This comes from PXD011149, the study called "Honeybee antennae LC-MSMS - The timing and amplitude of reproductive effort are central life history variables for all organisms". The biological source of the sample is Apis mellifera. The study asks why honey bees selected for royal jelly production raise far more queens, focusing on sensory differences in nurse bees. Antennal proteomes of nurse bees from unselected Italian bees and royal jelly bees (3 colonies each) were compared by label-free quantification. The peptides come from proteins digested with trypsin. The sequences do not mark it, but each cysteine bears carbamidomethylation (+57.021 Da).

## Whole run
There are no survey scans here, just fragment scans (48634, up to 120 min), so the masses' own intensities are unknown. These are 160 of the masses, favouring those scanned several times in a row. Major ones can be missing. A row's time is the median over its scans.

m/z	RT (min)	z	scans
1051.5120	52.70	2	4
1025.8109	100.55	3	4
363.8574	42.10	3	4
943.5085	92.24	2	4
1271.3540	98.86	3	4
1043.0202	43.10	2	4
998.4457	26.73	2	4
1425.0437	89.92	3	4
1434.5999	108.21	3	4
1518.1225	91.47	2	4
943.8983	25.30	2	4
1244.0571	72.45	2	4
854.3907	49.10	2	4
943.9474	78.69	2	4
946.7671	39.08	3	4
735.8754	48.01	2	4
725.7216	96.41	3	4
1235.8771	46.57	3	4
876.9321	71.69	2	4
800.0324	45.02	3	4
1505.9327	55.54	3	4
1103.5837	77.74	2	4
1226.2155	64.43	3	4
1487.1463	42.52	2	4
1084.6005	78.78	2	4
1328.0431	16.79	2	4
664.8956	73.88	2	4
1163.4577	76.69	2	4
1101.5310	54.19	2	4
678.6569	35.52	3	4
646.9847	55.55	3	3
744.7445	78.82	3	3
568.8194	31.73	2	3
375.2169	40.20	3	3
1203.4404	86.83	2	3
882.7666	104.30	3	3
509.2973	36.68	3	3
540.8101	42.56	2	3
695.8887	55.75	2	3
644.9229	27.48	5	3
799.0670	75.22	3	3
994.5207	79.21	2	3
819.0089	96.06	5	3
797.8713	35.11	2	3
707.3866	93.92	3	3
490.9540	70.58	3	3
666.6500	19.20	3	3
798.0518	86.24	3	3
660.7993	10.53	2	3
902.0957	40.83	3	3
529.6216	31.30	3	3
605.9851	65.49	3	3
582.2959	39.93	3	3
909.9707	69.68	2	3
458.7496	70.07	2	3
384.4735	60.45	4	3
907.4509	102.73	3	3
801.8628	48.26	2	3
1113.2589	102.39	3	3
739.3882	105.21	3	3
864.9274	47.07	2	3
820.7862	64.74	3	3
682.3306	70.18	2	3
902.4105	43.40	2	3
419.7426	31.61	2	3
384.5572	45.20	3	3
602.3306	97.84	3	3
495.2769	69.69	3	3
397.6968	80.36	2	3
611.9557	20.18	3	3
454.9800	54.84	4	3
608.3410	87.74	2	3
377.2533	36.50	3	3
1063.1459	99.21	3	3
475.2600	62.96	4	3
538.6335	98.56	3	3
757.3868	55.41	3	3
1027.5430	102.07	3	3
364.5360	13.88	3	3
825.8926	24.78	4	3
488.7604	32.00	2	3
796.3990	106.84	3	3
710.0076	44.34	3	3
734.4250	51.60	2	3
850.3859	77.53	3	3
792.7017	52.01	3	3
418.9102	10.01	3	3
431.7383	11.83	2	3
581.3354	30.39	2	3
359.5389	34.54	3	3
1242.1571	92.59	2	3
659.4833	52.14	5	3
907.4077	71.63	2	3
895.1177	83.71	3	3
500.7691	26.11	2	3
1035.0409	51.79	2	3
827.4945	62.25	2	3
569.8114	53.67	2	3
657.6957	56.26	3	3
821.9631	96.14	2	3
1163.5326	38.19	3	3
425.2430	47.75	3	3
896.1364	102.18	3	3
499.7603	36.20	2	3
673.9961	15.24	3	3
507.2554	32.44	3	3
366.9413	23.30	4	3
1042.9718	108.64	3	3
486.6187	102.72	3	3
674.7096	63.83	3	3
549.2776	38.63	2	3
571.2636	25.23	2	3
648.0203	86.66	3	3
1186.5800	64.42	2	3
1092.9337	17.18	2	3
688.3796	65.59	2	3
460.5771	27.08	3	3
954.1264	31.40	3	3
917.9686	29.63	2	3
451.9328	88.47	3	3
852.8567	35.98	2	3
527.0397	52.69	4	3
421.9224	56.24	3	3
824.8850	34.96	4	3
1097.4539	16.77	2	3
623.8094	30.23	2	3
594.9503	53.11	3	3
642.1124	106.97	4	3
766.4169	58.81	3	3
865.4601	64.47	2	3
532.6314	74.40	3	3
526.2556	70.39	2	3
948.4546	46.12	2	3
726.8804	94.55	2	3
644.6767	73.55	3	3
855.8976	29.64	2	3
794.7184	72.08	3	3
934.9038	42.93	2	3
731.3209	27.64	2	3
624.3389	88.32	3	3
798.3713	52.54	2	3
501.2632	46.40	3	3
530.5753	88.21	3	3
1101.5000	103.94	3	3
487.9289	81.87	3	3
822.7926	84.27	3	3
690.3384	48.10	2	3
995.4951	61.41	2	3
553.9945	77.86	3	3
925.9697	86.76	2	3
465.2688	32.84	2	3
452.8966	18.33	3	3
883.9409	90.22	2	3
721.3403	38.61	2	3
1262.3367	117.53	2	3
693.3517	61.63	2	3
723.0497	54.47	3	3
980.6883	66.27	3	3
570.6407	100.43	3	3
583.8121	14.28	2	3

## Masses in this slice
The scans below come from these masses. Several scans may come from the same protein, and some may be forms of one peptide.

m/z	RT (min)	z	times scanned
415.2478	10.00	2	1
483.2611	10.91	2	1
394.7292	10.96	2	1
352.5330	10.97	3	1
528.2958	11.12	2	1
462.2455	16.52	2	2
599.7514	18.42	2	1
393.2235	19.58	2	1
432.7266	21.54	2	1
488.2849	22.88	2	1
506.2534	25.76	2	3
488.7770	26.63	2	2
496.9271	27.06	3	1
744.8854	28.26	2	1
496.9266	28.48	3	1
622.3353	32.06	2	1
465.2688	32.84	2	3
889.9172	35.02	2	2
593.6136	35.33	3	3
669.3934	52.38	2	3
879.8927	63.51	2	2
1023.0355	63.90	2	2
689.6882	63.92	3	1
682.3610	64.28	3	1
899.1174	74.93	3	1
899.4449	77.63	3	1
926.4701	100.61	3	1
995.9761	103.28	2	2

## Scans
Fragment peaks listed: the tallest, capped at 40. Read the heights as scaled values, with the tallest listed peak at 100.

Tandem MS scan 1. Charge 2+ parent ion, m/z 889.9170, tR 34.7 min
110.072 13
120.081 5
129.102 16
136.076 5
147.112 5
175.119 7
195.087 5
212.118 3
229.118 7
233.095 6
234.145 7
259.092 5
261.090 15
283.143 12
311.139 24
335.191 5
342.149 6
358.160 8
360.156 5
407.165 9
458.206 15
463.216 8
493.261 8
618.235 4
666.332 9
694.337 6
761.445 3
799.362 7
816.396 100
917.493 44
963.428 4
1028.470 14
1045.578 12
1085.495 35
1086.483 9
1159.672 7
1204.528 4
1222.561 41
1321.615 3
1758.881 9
Peak assignments: 175.119 (y_1 +R), 816.396 (y_7), 1028.470 (y_9 +PD), 1085.495 (y_10 +G), 1222.561 (y_11 +H), 1321.615 (y_12 +V), 311.139 (b_2 +FY), 458.206 (b_3 +F), 694.337 (b_5 +VH), 963.428 (b_8 +GPD), 799.362 (y_7-NH3), 1204.528 (y_11-H2O), 283.143 (a_2), 195.087 (int. HG), 407.165 (int. HGPD), 110.072 (H immonium), 120.081 (F immonium), 136.076 (Y immonium)
Best match: FYFVHGPDPNSQTNR (confident)
Likely interfering peptide: EMVEELKPEVVSATSK, 2+, precursor 888.46. Ions: 147.112 (y_1), 234.145 (y_2), 261.090 (b_2), 335.191 (y_3), 360.156 (b_3), 493.261 (y_5), 917.493 (y_9)

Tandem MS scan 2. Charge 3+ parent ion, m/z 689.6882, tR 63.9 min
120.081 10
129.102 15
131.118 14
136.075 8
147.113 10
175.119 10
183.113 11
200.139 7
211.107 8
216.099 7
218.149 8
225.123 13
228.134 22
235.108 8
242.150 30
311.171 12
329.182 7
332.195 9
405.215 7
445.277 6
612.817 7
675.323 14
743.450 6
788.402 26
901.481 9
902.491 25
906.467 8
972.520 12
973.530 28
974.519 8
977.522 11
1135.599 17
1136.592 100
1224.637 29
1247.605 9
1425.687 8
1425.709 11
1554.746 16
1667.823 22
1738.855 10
Peak assignments: no ion series assigned
Best match: no reliable match

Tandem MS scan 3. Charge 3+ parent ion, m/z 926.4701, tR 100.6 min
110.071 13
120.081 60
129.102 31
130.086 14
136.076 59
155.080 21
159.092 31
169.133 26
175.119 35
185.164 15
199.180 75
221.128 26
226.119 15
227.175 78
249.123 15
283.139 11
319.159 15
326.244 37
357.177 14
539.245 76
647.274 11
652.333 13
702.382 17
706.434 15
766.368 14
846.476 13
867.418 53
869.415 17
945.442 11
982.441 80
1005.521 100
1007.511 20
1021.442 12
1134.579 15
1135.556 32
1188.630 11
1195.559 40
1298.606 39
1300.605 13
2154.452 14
Peak assignments: 319.159 (y_3 +GDK), 539.245 (y_5 +GY), 652.333 (y_6 +I), 766.368 (y_7 +N), 867.418 (y_8 +T), 982.441 (y_9 +D), 1195.559 (y_11 +NV), 227.175 (b_2 +LI), 326.244 (b_3 +V), 129.102 (y_1-H2O), 130.086 (y_1-NH3), 199.180 (a_2), 155.080 (int. GP), 136.076 (Y immonium), 159.092 (W immonium)
Best match: LIVIDGPVTWTSNSVNVDTNIGYGDK (fairly confident)

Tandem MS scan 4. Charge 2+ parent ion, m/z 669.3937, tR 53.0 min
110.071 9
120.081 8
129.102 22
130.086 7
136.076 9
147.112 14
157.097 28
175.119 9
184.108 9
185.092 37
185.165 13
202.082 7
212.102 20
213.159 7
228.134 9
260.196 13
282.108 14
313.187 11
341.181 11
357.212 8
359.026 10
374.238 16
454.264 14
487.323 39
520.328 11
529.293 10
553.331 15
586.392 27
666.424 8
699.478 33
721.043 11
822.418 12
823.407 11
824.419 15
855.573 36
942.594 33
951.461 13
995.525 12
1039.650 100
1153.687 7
Peak assignments: 147.112 (y_1 +K), 260.196 (y_2 +L), 374.238 (y_3 +N), 487.323 (y_4 +L), 586.392 (y_5 +V), 699.478 (y_6 +L), 855.573 (y_8 +GV), 942.594 (y_9 +S), 1039.650 (y_10 +P), 520.328 (y_10^2), 1153.687 (y_11 +N), 185.092 (b_2 +SP), 129.102 (y_1-H2O), 130.086 (y_1-NH3), 357.212 (y_3-NH3), 282.108 (b_3-NH3), 157.097 (a_2), 184.108 (int. PN-CO), 185.165 (int. VL-CO), 212.102 (int. PN), 213.159 (int. VL), 228.134 (int. LN), 341.181 (int. PSGV), 454.264 (int. PSGVL), 553.331 (int. PSGVLV)
Best match: SPNPSGVLVLNLK (confident)

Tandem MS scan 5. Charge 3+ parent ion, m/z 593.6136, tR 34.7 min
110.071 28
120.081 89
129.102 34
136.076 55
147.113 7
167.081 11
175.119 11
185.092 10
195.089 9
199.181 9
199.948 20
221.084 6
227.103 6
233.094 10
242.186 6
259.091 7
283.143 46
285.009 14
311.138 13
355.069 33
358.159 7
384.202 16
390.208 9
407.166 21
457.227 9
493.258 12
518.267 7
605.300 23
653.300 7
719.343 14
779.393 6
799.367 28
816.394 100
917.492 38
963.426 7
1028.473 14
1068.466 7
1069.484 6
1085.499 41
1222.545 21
Same neutral mass as scan 1, at another charge and at about the same time. Recurring here: that scan's b_2, b_8, y_1, y_7, y_9, y_10 and y_11.
Peak assignments: 175.119 (y_1 +R), 390.208 (y_3 +TN), 518.267 (y_4 +Q), 605.300 (y_5 +S), 719.343 (y_6 +N), 816.394 (y_7 +P), 1028.473 (y_9 +PD), 1085.499 (y_10 +G), 1222.545 (y_11 +H), 311.138 (b_2 +FY), 963.426 (b_8), 799.367 (y_7-NH3), 1068.466 (y_10-NH3), 283.143 (a_2), 384.202 (int. FVH), 407.166 (int. HGPD), 110.071 (H immonium), 120.081 (F immonium), 136.076 (Y immonium)
Best match: FYFVHGPDPNSQTNR (confident)

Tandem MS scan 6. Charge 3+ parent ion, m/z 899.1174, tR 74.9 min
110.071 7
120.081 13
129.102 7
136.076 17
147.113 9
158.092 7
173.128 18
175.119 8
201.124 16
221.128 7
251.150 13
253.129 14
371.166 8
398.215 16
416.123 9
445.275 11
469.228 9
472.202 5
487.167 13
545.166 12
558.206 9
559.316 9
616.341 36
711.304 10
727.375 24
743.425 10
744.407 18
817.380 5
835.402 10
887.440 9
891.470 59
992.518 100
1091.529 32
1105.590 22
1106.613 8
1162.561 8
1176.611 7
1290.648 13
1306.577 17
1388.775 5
Peak assignments: 147.113 (y_1 +K), 445.275 (y_4 +GQL), 559.316 (y_5 +N), 616.341 (y_6 +G), 744.407 (y_7 +Q), 891.470 (y_8 +F), 992.518 (y_9 +T), 1105.590 (y_10 +I), 201.124 (b_2 +SL), 835.402 (b_8), 1306.577 (b_12), 129.102 (y_1-H2O), 727.375 (y_7-NH3), 817.380 (b_8-H2O), 173.128 (a_2), 472.202 (int. QDLD), 120.081 (F immonium), 136.076 (Y immonium)
Best match: SLSYNGNVQDLDVNAITFQGNGQLK (fairly confident)

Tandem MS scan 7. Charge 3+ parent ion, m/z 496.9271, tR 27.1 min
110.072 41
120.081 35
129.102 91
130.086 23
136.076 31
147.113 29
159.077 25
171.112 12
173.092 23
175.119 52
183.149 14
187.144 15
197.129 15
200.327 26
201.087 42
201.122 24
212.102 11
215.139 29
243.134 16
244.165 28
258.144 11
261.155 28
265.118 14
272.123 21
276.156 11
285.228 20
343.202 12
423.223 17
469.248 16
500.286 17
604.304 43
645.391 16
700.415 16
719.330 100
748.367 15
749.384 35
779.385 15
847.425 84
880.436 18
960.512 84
Peak assignments: 175.119 (y_1 +R), 604.304 (y_5), 719.330 (y_6 +D), 847.425 (y_7 +K), 960.512 (y_8 +L), 159.077 (b_2 +AS), 212.102 (b_3-H2O), 272.123 (int. AEA)
Best match: ASAEAVLKDTAQER (fairly confident)

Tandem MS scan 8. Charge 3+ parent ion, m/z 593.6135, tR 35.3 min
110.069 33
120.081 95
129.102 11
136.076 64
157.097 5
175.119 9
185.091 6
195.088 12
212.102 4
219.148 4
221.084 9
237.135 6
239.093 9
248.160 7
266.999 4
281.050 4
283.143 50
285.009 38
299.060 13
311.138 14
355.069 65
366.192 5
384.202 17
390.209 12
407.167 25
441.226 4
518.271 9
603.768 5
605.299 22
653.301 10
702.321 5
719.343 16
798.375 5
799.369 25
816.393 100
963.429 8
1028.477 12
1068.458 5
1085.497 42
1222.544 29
The same precursor as scan 5. The peaks in common include that scan's y_3, y_4, y_5, y_6, y_7, y_9, y_10 and y_11.
Peak assignments: 175.119 (y_1 +R), 390.209 (y_3 +TN), 518.271 (y_4 +Q), 605.299 (y_5 +S), 719.343 (y_6 +N), 816.393 (y_7 +P), 1028.477 (y_9 +PD), 1085.497 (y_10 +G), 1222.544 (y_11 +H), 311.138 (b_2 +FY), 963.429 (b_8), 702.321 (y_6-NH3), 798.375 (y_7-H2O), 799.369 (y_7-NH3), 1068.458 (y_10-NH3), 283.143 (a_2), 195.088 (int. HG), 212.102 (int. PN), 237.135 (int. VH), 384.202 (int. FVH), 407.167 (int. HGPD), 441.226 (int. FVHG), 110.069 (H immonium), 120.081 (F immonium), 136.076 (Y immonium)
Best match: FYFVHGPDPNSQTNR (confident)

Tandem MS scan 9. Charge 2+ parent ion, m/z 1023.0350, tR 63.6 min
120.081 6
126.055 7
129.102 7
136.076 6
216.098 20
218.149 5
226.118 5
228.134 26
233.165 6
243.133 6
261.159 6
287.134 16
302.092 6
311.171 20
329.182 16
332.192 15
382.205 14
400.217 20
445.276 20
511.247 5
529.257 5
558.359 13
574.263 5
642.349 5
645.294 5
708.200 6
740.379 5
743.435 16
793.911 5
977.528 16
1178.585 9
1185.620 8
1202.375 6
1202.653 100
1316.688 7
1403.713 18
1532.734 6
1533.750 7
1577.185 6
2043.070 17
Peak assignments: 218.149 (y_2 +AK), 332.192 (y_3 +N), 445.276 (y_4 +L), 558.359 (y_5 +L), 743.435 (y_7 +NA), 977.528 (y_9 +SF), 1202.653 (y_11 +PQ), 1316.688 (y_12 +N), 1403.713 (y_13 +S), 228.134 (b_2 +IN), 329.182 (b_3 +T), 400.217 (b_4 +A), 642.349 (b_6 +LE), 129.102 (y_1-H2O), 1185.620 (y_11-NH3), 311.171 (b_3-H2O), 382.205 (b_4-H2O), 216.098 (int. NT), 226.118 (int. PQ), 243.133 (int. LE), 287.134 (int. NTA), 574.263 (int. PQSFN), 645.294 (int. PQSFNA), 120.081 (F immonium)
Best match: INTALESNPQSFNALLNAK (confident)

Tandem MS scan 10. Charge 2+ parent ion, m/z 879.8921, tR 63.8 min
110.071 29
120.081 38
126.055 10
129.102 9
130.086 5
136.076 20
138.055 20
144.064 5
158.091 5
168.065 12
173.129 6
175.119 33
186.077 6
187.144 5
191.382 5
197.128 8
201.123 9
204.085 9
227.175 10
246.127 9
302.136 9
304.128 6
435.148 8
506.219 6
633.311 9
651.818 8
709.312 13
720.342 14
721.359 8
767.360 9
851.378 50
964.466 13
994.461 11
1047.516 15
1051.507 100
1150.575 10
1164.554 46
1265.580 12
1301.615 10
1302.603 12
Peak assignments: 175.119 (y_1 +R), 633.311 (y_5), 720.342 (y_6 +S), 851.378 (y_7 +M), 964.466 (y_8 +L), 1051.507 (y_9 +S), 1150.575 (y_10 +V), 1265.580 (y_11 +D), 158.091 (y_1-NH3), 304.128 (b_3-H2O), 173.129 (int. SL-CO), 201.123 (int. SL), 302.136 (int. DVS), 435.148 (int. FGDD), 120.081 (F immonium)
Best match: SSFGDDVSLMSNVNMR (confident)

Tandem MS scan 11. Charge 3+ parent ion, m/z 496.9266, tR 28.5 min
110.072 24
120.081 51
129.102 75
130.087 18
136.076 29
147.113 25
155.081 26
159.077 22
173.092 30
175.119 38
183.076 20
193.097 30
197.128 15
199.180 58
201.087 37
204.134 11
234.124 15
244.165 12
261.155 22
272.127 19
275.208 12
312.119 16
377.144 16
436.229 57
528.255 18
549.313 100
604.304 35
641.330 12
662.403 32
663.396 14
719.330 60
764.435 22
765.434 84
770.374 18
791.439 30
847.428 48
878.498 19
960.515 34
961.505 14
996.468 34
Same precursor as scan 7. The peaks in common include scan 7's b_2, y_1, y_5, y_6, y_7 and y_8.
Peak assignments: 175.119 (y_1 +R), 604.304 (y_5), 719.330 (y_6 +D), 847.428 (y_7 +K), 960.515 (y_8 +L), 159.077 (b_2 +AS)
Best match: ASAEAVLKDTAQER (fairly confident)

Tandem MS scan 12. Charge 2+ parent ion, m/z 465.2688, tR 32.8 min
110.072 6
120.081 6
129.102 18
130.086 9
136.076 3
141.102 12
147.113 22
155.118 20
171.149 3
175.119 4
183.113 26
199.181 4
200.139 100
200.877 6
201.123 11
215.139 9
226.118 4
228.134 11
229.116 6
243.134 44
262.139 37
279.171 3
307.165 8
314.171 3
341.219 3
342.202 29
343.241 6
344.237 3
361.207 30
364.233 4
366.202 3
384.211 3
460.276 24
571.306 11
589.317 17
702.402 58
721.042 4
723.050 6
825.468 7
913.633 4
Peak assignments: 147.113 (y_1 +K), 262.139 (y_2 +D), 361.207 (y_3 +V), 460.276 (y_4 +V), 589.317 (y_5 +E), 702.402 (y_6 +L), 228.134 (b_2 +NI), 341.219 (b_3 +L), 129.102 (y_1-H2O), 130.086 (y_1-NH3), 571.306 (y_5-H2O), 200.139 (a_2), 201.123 (int. EV-CO), 215.139 (int. LE-CO), 229.116 (int. EV), 243.134 (int. LE), 314.171 (int. VVD), 342.202 (int. LEV)
Best match: NILEVVDK (confident)

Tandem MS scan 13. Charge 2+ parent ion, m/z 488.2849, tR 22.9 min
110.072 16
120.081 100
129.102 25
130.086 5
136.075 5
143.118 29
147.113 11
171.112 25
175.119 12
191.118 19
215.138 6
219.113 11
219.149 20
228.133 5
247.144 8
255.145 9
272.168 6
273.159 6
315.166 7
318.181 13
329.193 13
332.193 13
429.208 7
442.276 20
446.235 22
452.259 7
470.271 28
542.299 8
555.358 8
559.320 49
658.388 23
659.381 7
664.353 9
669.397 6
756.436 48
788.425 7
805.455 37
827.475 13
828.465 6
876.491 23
Peak assignments: 147.113 (y_1 +K), 332.193 (y_3 +GQ), 446.235 (y_4 +N), 559.320 (y_5 +L), 658.388 (y_6 +V), 805.455 (y_7 +F), 876.491 (y_8 +A), 171.112 (b_2 +VA), 318.181 (b_3 +F), 129.102 (y_1-H2O), 130.086 (y_1-NH3), 315.166 (y_3-NH3), 429.208 (y_4-NH3), 788.425 (y_7-NH3), 143.118 (a_2), 191.118 (int. AF-CO), 219.113 (int. AF), 219.149 (int. FV-CO), 228.133 (int. LN), 247.144 (int. FV), 120.081 (F immonium)
Best match: VAFVLNGQK (confident)

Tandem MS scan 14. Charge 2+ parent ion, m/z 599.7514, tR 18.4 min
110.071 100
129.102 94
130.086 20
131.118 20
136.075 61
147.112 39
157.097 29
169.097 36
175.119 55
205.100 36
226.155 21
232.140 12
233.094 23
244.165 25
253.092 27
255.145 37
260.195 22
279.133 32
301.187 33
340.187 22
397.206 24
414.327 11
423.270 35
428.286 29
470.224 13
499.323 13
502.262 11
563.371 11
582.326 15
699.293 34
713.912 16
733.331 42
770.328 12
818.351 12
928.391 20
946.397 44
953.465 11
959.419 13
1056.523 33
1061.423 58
Peak assignments: 175.119 (y_1 +R), 232.140 (y_2 +G), 818.351 (y_6), 946.397 (y_7 +Q), 1061.423 (y_8 +D), 253.092 (b_2 +HD), 928.391 (y_7-H2O), 110.071 (H immonium), 136.075 (Y immonium)
Best match: HDQMEYYGR (confident)

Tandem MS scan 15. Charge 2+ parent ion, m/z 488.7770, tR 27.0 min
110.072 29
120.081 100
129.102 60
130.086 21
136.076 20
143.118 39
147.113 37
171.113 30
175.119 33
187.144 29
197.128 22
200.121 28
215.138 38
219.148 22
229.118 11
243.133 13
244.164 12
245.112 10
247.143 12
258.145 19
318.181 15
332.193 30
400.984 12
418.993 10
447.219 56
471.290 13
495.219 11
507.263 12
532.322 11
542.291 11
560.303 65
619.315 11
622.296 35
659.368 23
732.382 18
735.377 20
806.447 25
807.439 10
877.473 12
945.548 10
Compared with scan 13, the neutral mass is about 0.98 Da heavier. Shared peaks include that scan's b_2, b_3, y_1 and y_3. Moved by the same mass: that scan's y_4 to 447.219, y_5 to 560.303, y_6 to 659.368, y_7 to 806.447, y_8 to 877.473.
Peak assignments: 147.113 (y_1 +K), 332.193 (y_3 +GQ), 447.219 (y_4 +N(+0.98)), 560.303 (y_5 +L), 659.368 (y_6 +V), 806.447 (y_7 +F), 877.473 (y_8 +A), 171.113 (b_2 +VA), 318.181 (b_3 +F), 129.102 (y_1-H2O), 130.086 (y_1-NH3), 258.145 (y_2-NH3), 143.118 (a_2), 219.148 (int. FV-CO), 229.118 (int. LN(+0.98)), 247.143 (int. FV), 120.081 (F immonium)
Best match: VAFVLN(+0.98)GQK (confident)

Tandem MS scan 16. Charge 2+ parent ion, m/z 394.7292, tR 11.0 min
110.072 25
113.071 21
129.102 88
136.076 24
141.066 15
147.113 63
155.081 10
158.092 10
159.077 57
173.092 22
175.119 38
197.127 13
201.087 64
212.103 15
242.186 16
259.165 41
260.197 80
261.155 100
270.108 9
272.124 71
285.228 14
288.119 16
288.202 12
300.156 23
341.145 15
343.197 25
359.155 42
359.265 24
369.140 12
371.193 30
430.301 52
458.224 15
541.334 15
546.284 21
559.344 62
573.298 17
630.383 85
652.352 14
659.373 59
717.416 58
Against scan 11, this peptide measures about 700.31 Da lighter. Recurring here: that scan's b_2. Moved by the same mass: scan 11's y_7 to 147.113 (y_1 here), y_8 to 260.197 (y_2 here).
Peak assignments: 147.113 (y_1 +K), 260.197 (y_2 +L), 359.265 (y_3 +V), 430.301 (y_4 +A), 559.344 (y_5 +E), 630.383 (y_6 +A), 717.416 (y_7 +S), 159.077 (b_2 +AS), 359.155 (b_4 +AE), 129.102 (y_1-H2O), 242.186 (y_2-H2O), 541.334 (y_5-H2O), 141.066 (b_2-H2O), 212.103 (b_3-H2O), 341.145 (b_4-H2O), 173.092 (int. AE-CO), 201.087 (int. AE), 270.108 (int. SAE-H2O), 272.124 (int. AEA), 288.119 (int. SAE), 300.156 (int. EAV), 371.193 (int. AEAV)
Best match: ASAEAVLK (confident)

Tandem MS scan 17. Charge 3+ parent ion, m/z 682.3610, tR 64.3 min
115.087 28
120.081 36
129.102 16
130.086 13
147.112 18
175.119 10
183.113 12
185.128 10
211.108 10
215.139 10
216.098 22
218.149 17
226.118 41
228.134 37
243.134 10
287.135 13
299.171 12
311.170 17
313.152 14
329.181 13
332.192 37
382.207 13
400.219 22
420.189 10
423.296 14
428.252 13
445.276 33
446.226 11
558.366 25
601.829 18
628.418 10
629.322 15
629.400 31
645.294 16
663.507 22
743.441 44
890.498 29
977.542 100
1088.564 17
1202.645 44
The same neutral mass as scan 9, at another charge. The peaks in common include scan 9's b_4, y_2, y_3, y_4, y_5, y_7, y_9 and y_11.
Peak assignments: 147.112 (y_1 +K), 218.149 (y_2 +A), 332.192 (y_3 +N), 445.276 (y_4 +L), 558.366 (y_5 +L), 629.400 (y_6 +A), 743.441 (y_7 +N), 890.498 (y_8 +F), 977.542 (y_9 +S), 1202.645 (y_11 +PQ), 601.829 (y_11^2), 228.134 (b_2 +IN), 329.181 (b_3 +T), 400.219 (b_4 +A), 129.102 (y_1-H2O), 130.086 (y_1-NH3), 428.252 (y_4-NH3), 1088.564 (y_10-NH3), 211.108 (b_2-NH3), 311.170 (b_3-H2O), 382.207 (b_4-H2O), 185.128 (int. AL), 215.139 (int. LE-CO), 216.098 (int. NT), 226.118 (int. PQ), 243.134 (int. LE), 287.135 (int. NTA), 299.171 (int. NAL), 313.152 (int. PQS), 420.189 (int. SFNA), 645.294 (int. PQSFNA), 120.081 (F immonium)
Best match: INTALESNPQSFNALLNAK (confident)

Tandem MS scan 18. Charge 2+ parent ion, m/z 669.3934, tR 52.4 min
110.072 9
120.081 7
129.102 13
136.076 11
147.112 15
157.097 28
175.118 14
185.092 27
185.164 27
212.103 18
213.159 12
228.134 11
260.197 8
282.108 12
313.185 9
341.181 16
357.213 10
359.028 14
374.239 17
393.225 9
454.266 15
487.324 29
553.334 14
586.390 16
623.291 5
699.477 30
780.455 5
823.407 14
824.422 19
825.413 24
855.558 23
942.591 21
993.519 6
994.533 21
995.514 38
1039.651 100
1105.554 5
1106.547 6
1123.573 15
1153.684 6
Same precursor as scan 4. The peaks in common include that scan's y_3, y_4, y_5, y_6, y_8, y_9, y_10 and y_11.
Peak assignments: 147.112 (y_1 +K), 260.197 (y_2 +L), 374.239 (y_3 +N), 487.324 (y_4 +L), 586.390 (y_5 +V), 699.477 (y_6 +L), 855.558 (y_8 +GV), 942.591 (y_9 +S), 1039.651 (y_10 +P), 1153.684 (y_11 +N), 185.092 (b_2 +SP), 129.102 (y_1-H2O), 357.213 (y_3-NH3), 282.108 (b_3-NH3), 157.097 (a_2), 185.164 (int. VL-CO), 212.103 (int. PN), 213.159 (int. VL), 228.134 (int. LN), 341.181 (int. PSGV), 454.266 (int. PSGVL), 553.334 (int. PSGVLV)
Best match: SPNPSGVLVLNLK (confident)

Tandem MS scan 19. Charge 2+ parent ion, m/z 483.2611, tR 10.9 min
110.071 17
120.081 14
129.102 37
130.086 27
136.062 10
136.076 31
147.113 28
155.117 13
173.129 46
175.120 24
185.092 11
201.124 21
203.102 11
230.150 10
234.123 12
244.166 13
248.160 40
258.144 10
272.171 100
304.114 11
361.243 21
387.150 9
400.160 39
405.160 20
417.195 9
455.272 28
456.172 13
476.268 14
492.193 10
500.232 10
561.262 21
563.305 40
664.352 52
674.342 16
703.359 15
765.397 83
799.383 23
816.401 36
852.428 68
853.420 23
Peak assignments: 147.113 (y_1 +K), 248.160 (y_2 +T), 361.243 (y_3 +I), 476.268 (y_4 +D), 563.305 (y_5 +S), 664.352 (y_6 +T), 765.397 (y_7 +T), 852.428 (y_8 +S), 201.124 (b_2 +LS), 129.102 (y_1-H2O), 130.086 (y_1-NH3), 230.150 (y_2-H2O), 173.129 (a_2), 185.092 (int. TT-H2O), 203.102 (int. TT), 304.114 (int. TSD), 405.160 (int. TTSD), 417.195 (int. TSDI)
Best match: LSTTSDITK (confident)

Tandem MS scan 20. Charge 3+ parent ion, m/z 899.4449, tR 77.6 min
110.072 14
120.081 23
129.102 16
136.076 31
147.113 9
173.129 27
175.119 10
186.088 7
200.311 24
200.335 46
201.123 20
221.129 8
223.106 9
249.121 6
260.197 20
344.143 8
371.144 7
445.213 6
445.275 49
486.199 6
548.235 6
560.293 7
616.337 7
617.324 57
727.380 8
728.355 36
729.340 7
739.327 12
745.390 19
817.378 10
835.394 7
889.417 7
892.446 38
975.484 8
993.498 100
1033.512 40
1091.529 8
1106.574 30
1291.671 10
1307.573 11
Relative to scan 6, this peptide measures about 0.98 Da heavier. Shared peaks include scan 6's b_2, b_8, y_1 and y_4. Moved by the same mass: that scan's y_5 to 560.293, y_6 to 617.324, y_7 to 745.390, y_8 to 892.446, y_9 to 993.498.
Peak assignments: 147.113 (y_1 +K), 260.197 (y_2 +L), 445.275 (y_4 +GQ), 560.293 (y_5 +N(+0.98)), 617.324 (y_6 +G), 745.390 (y_7 +Q), 892.446 (y_8 +F), 993.498 (y_9 +T), 1106.574 (y_10 +I), 1291.671 (y_12 +NA), 201.123 (b_2 +SL), 835.394 (b_8), 129.102 (y_1-H2O), 728.355 (y_7-NH3), 975.484 (y_9-H2O), 548.235 (b_5-NH3), 817.378 (b_8-H2O), 173.129 (a_2), 186.088 (int. NA), 221.129 (int. TF-CO), 249.121 (int. TF), 344.143 (int. DLD), 120.081 (F immonium), 136.076 (Y immonium)
Best match: SLSYNGNVQDLDVNAITFQGN(+0.98)GQLK (confident)

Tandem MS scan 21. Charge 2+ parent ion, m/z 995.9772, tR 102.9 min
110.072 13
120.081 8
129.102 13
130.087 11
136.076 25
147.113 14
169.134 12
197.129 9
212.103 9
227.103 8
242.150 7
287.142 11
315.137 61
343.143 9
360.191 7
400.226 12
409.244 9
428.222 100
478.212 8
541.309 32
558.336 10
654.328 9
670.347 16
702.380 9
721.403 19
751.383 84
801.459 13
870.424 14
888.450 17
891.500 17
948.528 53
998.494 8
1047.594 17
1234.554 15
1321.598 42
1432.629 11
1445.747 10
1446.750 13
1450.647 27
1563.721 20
Peak assignments: no ion series assigned
Best match: unknown

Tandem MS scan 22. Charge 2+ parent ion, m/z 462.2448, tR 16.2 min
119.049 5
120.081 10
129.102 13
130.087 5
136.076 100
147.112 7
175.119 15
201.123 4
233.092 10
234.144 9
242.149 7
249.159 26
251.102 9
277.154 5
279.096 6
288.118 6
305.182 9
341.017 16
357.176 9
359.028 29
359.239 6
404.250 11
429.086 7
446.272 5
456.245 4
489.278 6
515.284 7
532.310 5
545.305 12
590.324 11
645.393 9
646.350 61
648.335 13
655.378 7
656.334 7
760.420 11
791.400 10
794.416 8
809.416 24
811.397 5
Peak assignments: 147.112 (y_1 +K), 234.144 (y_2 +S), 305.182 (y_3 +A), 404.250 (y_4 +V), 532.310 (y_5 +Q), 645.393 (y_6 +I), 760.420 (y_7 +D), 279.096 (b_2 +YD), 129.102 (y_1-H2O), 130.087 (y_1-NH3), 515.284 (y_5-NH3), 251.102 (a_2), 357.176 (int. DIQ), 456.245 (int. DIQV), 136.076 (Y immonium)
Best match: YDIQVASK (confident)
Likely interfering peptide: IYTGEIAR, 2+, precursor 461.75. Ions: 175.119 (y_1), 277.154 (b_2), 359.239 (y_3), 545.305 (y_5), 646.350 (y_6), 809.416 (y_7)

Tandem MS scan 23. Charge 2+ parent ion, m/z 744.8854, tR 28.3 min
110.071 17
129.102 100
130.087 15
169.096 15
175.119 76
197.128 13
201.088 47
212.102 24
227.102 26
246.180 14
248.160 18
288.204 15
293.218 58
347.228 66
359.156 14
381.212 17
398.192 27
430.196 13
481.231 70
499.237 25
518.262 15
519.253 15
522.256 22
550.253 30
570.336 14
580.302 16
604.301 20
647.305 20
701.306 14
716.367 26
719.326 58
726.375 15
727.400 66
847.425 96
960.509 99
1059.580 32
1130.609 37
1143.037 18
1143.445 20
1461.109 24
Same neutral mass as scan 11, in a different charge state and at about the same time. Recurring here: scan 11's y_1, y_5, y_6, y_7 and y_8.
Peak assignments: 175.119 (y_1 +R), 604.301 (y_5), 719.326 (y_6 +D), 847.425 (y_7 +K), 960.509 (y_8 +L), 1059.580 (y_9 +V), 1130.609 (y_10 +A), 359.156 (b_4), 430.196 (b_5 +A), 212.102 (b_3-H2O)
Best match: ASAEAVLKDTAQER (confident)

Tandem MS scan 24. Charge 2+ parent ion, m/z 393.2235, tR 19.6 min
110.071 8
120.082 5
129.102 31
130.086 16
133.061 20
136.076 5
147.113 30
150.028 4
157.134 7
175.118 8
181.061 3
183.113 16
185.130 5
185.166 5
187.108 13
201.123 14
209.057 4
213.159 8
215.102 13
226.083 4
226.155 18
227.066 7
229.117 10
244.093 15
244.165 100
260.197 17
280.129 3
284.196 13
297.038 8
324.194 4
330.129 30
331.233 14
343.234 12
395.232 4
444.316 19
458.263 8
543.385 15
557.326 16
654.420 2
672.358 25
Peak assignments: 147.113 (y_1 +K), 244.165 (y_2 +P), 343.234 (y_3 +V), 458.263 (y_4 +D), 557.326 (y_5 +V), 672.358 (y_6 +D), 229.117 (b_2 +LD), 129.102 (y_1-H2O), 130.086 (y_1-NH3), 226.155 (y_2-H2O), 201.123 (a_2), 187.108 (int. DV-CO), 215.102 (int. DV), 330.129 (int. DVD)
Best match: LDVDVPK (confident)

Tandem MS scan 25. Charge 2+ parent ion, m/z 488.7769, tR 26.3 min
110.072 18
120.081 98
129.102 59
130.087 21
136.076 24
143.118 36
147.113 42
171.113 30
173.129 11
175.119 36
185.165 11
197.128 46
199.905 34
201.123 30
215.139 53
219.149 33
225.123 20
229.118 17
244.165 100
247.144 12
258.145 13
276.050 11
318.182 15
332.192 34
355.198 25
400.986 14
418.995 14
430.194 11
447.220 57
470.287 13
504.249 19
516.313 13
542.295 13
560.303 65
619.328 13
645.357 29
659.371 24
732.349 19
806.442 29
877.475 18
Same precursor as scan 15. Shared peaks include scan 15's b_3, y_1, y_3, y_4, y_5, y_6, y_7 and y_8.
Peak assignments: 147.113 (y_1 +K), 332.192 (y_3 +GQ), 447.220 (y_4 +N(+0.98)), 560.303 (y_5 +L), 659.371 (y_6 +V), 806.442 (y_7 +F), 877.475 (y_8 +A), 171.113 (b_2 +VA), 318.182 (b_3 +F), 645.357 (b_6 +VLN(+0.98)), 129.102 (y_1-H2O), 130.087 (y_1-NH3), 258.145 (y_2-NH3), 430.194 (y_4-NH3), 143.118 (a_2), 201.123 (int. LN(+0.98)-CO), 219.149 (int. FV-CO), 229.118 (int. LN(+0.98)), 247.144 (int. FV), 120.081 (F immonium)
Best match: VAFVLN(+0.98)GQK (confident)

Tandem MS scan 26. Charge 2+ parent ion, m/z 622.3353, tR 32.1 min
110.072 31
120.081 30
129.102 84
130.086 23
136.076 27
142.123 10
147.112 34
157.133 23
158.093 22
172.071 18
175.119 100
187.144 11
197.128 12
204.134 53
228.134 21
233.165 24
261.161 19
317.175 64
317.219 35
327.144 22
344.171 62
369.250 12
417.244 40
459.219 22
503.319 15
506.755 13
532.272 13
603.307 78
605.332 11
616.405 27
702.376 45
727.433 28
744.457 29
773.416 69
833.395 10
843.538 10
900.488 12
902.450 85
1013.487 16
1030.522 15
Peak assignments: 147.112 (y_1 +K), 204.134 (y_2 +G), 317.219 (y_3 +I), 503.319 (y_5 +SV), 616.405 (y_6 +I), 744.457 (y_7 +Q), 843.538 (y_8 +V), 172.071 (b_2 +NG), 129.102 (y_1-H2O), 130.086 (y_1-NH3), 727.433 (y_7-NH3)
Best match: NGNDVQISVIGK (confident)

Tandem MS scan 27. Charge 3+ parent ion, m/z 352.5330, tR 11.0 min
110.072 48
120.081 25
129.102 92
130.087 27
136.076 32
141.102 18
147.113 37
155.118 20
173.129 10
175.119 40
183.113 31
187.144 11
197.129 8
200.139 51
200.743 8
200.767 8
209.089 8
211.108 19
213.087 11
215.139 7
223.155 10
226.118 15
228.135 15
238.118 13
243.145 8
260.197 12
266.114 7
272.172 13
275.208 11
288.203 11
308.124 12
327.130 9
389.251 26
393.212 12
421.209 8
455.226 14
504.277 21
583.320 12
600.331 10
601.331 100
Peak assignments: 147.113 (y_1 +K), 275.208 (y_2 +K), 389.251 (y_3 +N), 504.277 (y_4 +D), 601.331 (y_5 +P), 228.135 (b_2 +NL), 129.102 (y_1-H2O), 130.087 (y_1-NH3), 583.320 (y_5-H2O), 211.108 (b_2-NH3), 200.139 (a_2), 327.130 (int. PDN), 455.226 (int. PDNK)
Best match: NLNLPDNKK (confident)

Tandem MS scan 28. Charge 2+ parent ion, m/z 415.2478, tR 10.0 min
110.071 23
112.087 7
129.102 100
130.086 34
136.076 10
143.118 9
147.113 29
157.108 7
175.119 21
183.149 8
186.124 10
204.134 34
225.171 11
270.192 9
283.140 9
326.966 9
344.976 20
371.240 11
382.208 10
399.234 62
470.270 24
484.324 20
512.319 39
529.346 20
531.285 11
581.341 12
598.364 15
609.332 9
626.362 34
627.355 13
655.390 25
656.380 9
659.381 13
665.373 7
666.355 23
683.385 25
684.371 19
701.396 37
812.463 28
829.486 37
Peak assignments: 147.113 (y_1 +K), 204.134 (y_2 +G), 270.192 (b_2 +RL), 399.234 (b_3 +E), 512.319 (b_4 +L), 626.362 (b_5 +N), 683.385 (b_6 +G), 129.102 (y_1-H2O), 130.086 (y_1-NH3), 186.124 (y_2-H2O), 382.208 (b_3-NH3), 609.332 (b_5-NH3), 665.373 (b_6-H2O), 666.355 (b_6-NH3), 371.240 (a_3), 484.324 (a_4), 598.364 (a_5), 655.390 (a_6), 829.486 (prec), 112.087 (R-NH3 immonium)
Best match: RLELNGK (fairly confident)

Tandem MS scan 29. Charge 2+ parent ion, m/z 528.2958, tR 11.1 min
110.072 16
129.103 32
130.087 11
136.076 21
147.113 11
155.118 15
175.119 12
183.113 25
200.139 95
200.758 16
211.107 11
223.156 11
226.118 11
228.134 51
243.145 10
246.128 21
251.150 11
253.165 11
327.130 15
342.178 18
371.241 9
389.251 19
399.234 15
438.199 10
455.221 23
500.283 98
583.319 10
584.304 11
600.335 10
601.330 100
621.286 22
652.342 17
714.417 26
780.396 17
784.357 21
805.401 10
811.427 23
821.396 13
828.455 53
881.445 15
The same neutral mass as scan 27, at another charge and at about the same time. Recurring here: scan 27's b_2, y_1, y_3 and y_5.
Peak assignments: 147.113 (y_1 +K), 389.251 (y_3 +NK), 601.330 (y_5 +PD), 714.417 (y_6 +L), 828.455 (y_7 +N), 228.134 (b_2 +NL), 342.178 (b_3 +N), 129.103 (y_1-H2O), 130.087 (y_1-NH3), 371.241 (y_3-H2O), 583.319 (y_5-H2O), 584.304 (y_5-NH3), 811.427 (y_7-NH3), 211.107 (b_2-NH3), 200.139 (a_2), 243.145 (int. NK), 327.130 (int. PDN)
Best match: NLNLPDNKK (confident)

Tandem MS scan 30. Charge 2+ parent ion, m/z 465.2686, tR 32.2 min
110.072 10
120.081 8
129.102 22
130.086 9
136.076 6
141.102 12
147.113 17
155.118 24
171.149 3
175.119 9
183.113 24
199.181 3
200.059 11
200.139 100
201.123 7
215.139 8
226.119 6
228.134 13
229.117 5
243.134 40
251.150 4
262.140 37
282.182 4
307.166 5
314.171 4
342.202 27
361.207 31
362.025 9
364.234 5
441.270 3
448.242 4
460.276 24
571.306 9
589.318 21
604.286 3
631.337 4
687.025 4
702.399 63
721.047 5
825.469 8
Same precursor as scan 12. Recurring here: scan 12's b_2, y_1, y_2, y_3, y_4, y_5 and y_6.
Peak assignments: 147.113 (y_1 +K), 262.140 (y_2 +D), 361.207 (y_3 +V), 460.276 (y_4 +V), 589.318 (y_5 +E), 702.399 (y_6 +L), 228.134 (b_2 +NI), 129.102 (y_1-H2O), 130.086 (y_1-NH3), 571.306 (y_5-H2O), 200.139 (a_2), 201.123 (int. EV-CO), 215.139 (int. LE-CO), 229.117 (int. EV), 243.134 (int. LE), 314.171 (int. VVD), 342.202 (int. LEV), 441.270 (int. LEVV)
Best match: NILEVVDK (confident)

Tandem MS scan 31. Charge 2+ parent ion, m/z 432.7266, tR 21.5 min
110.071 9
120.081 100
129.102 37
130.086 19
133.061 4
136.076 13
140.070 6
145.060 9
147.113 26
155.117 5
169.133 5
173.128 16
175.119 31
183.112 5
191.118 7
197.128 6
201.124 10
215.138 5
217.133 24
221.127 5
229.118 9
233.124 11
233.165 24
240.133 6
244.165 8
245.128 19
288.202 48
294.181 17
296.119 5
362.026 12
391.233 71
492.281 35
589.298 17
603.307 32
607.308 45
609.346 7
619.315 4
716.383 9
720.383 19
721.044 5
Peak assignments: 147.113 (y_1 +K), 294.181 (y_2 +F), 391.233 (y_3 +P), 492.281 (y_4 +T), 607.308 (y_5 +D), 145.060 (b_2 +GS), 129.102 (y_1-H2O), 130.086 (y_1-NH3), 589.298 (y_5-H2O), 240.133 (b_3-H2O), 173.128 (int. SL-CO), 183.112 (int. SL-H2O), 201.124 (int. SL), 217.133 (int. PF-CO), 229.118 (int. LD), 245.128 (int. PF), 120.081 (F immonium)
Best match: GSLDTPFK (confident)

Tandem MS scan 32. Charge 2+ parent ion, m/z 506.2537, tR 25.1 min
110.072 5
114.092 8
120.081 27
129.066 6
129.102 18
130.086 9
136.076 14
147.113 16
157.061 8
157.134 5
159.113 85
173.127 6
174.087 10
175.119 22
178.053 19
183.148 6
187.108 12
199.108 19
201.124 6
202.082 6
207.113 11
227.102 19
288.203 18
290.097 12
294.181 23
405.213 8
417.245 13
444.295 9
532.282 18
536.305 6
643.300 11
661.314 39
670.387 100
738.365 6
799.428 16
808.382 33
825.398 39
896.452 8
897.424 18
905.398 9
Peak assignments: 147.113 (y_1 +K), 294.181 (y_2 +F), 536.305 (y_4 +LE), 738.365 (y_6 +SD), 825.398 (y_7 +S), 187.108 (b_2 +SV), 129.102 (y_1-H2O), 130.086 (y_1-NH3), 405.213 (y_3-H2O), 159.113 (a_2), 290.097 (int. SSD), 120.081 (F immonium)
Best match: SVSSDLEFK (confident)

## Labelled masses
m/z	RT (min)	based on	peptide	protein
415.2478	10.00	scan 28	RLELNGK	Apolipophorins (A0A7M7SQ18)
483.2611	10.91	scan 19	LSTTSDITK	Apolipophorins (A0A7M7SQ18)
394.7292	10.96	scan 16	ASAEAVLK	Apolipophorins (A0A7M7SQ18)
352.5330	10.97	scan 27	NLNLPDNKK	Apolipophorins (A0A7M7SQ18)
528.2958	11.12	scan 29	NLNLPDNKK	Apolipophorins (A0A7M7SQ18)
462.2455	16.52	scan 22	YDIQVASK	Apolipophorins (A0A7M7SQ18)
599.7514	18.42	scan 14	HDQMEYYGR	Apolipophorins (A0A7M7SQ18)
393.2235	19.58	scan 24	LDVDVPK	Apolipophorins (A0A7M7SQ18)
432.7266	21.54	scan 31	GSLDTPFK	Apolipophorins (A0A7M7SQ18)
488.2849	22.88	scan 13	VAFVLNGQK	Apolipophorins (A0A7M7SQ18)
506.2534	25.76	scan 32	SVSSDLEFK	Apolipophorins (A0A7M7SQ18)
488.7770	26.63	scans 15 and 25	VAFVLN(+0.98)GQK	Apolipophorins (A0A7M7SQ18)
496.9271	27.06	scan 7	ASAEAVLKDTAQER	Apolipophorins (A0A7M7SQ18)
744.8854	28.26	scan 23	ASAEAVLKDTAQER	Apolipophorins (A0A7M7SQ18)
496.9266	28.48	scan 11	ASAEAVLKDTAQER	Apolipophorins (A0A7M7SQ18)
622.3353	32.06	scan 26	NGNDVQISVIGK	Apolipophorins (A0A7M7SQ18)
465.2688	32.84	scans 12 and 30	NILEVVDK	Apolipophorins (A0A7M7SQ18)
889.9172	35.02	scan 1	FYFVHGPDPNSQTNR	Apolipophorins (A0A7M7SQ18)
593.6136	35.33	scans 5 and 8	FYFVHGPDPNSQTNR	Apolipophorins (A0A7M7SQ18)
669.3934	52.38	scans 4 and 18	SPNPSGVLVLNLK	Apolipophorins (A0A7M7SQ18)
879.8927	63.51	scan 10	SSFGDDVSLMSNVNMR	Apolipophorins (A0A7M7SQ18)
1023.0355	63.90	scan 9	INTALESNPQSFNALLNAK	Apolipophorins (A0A7M7SQ18)
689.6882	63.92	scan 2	unassigned	-
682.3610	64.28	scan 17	INTALESNPQSFNALLNAK	Apolipophorins (A0A7M7SQ18)
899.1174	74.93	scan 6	SLSYNGNVQDLDVNAITFQGNGQLK	Apolipophorins (A0A7M7SQ18)
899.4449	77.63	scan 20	SLSYNGNVQDLDVNAITFQGN(+0.98)GQLK	Apolipophorins (A0A7M7SQ18)
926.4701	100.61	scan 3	LIVIDGPVTWTSNSVNVDTNIGYGDK	Apolipophorins (A0A7M7SQ18)
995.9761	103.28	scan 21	unassigned	-

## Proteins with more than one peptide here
- Scans 1, 3, 4, 5, 6, 7, 8, 9, 10, 11, 12, 13, 14, 15, 16, 17, 18, 19, 20, 22, 23, 24, 25, 26, 27, 28, 29, 30, 31 and 32: 19 peptides of Apolipophorins (LOC408961, A0A7M7SQ18). These scans cover residues 1040-1047, 1049-1062, 1070-1078, 1138-1172, 1220-1234, 1277-1285, 1381-1399, 1415-1427, 1447-1453, 1491-1499, 1506-1520, 1561-1568, 1581-1605, 1610-1630 and 1666-1681 of its 3382 residues.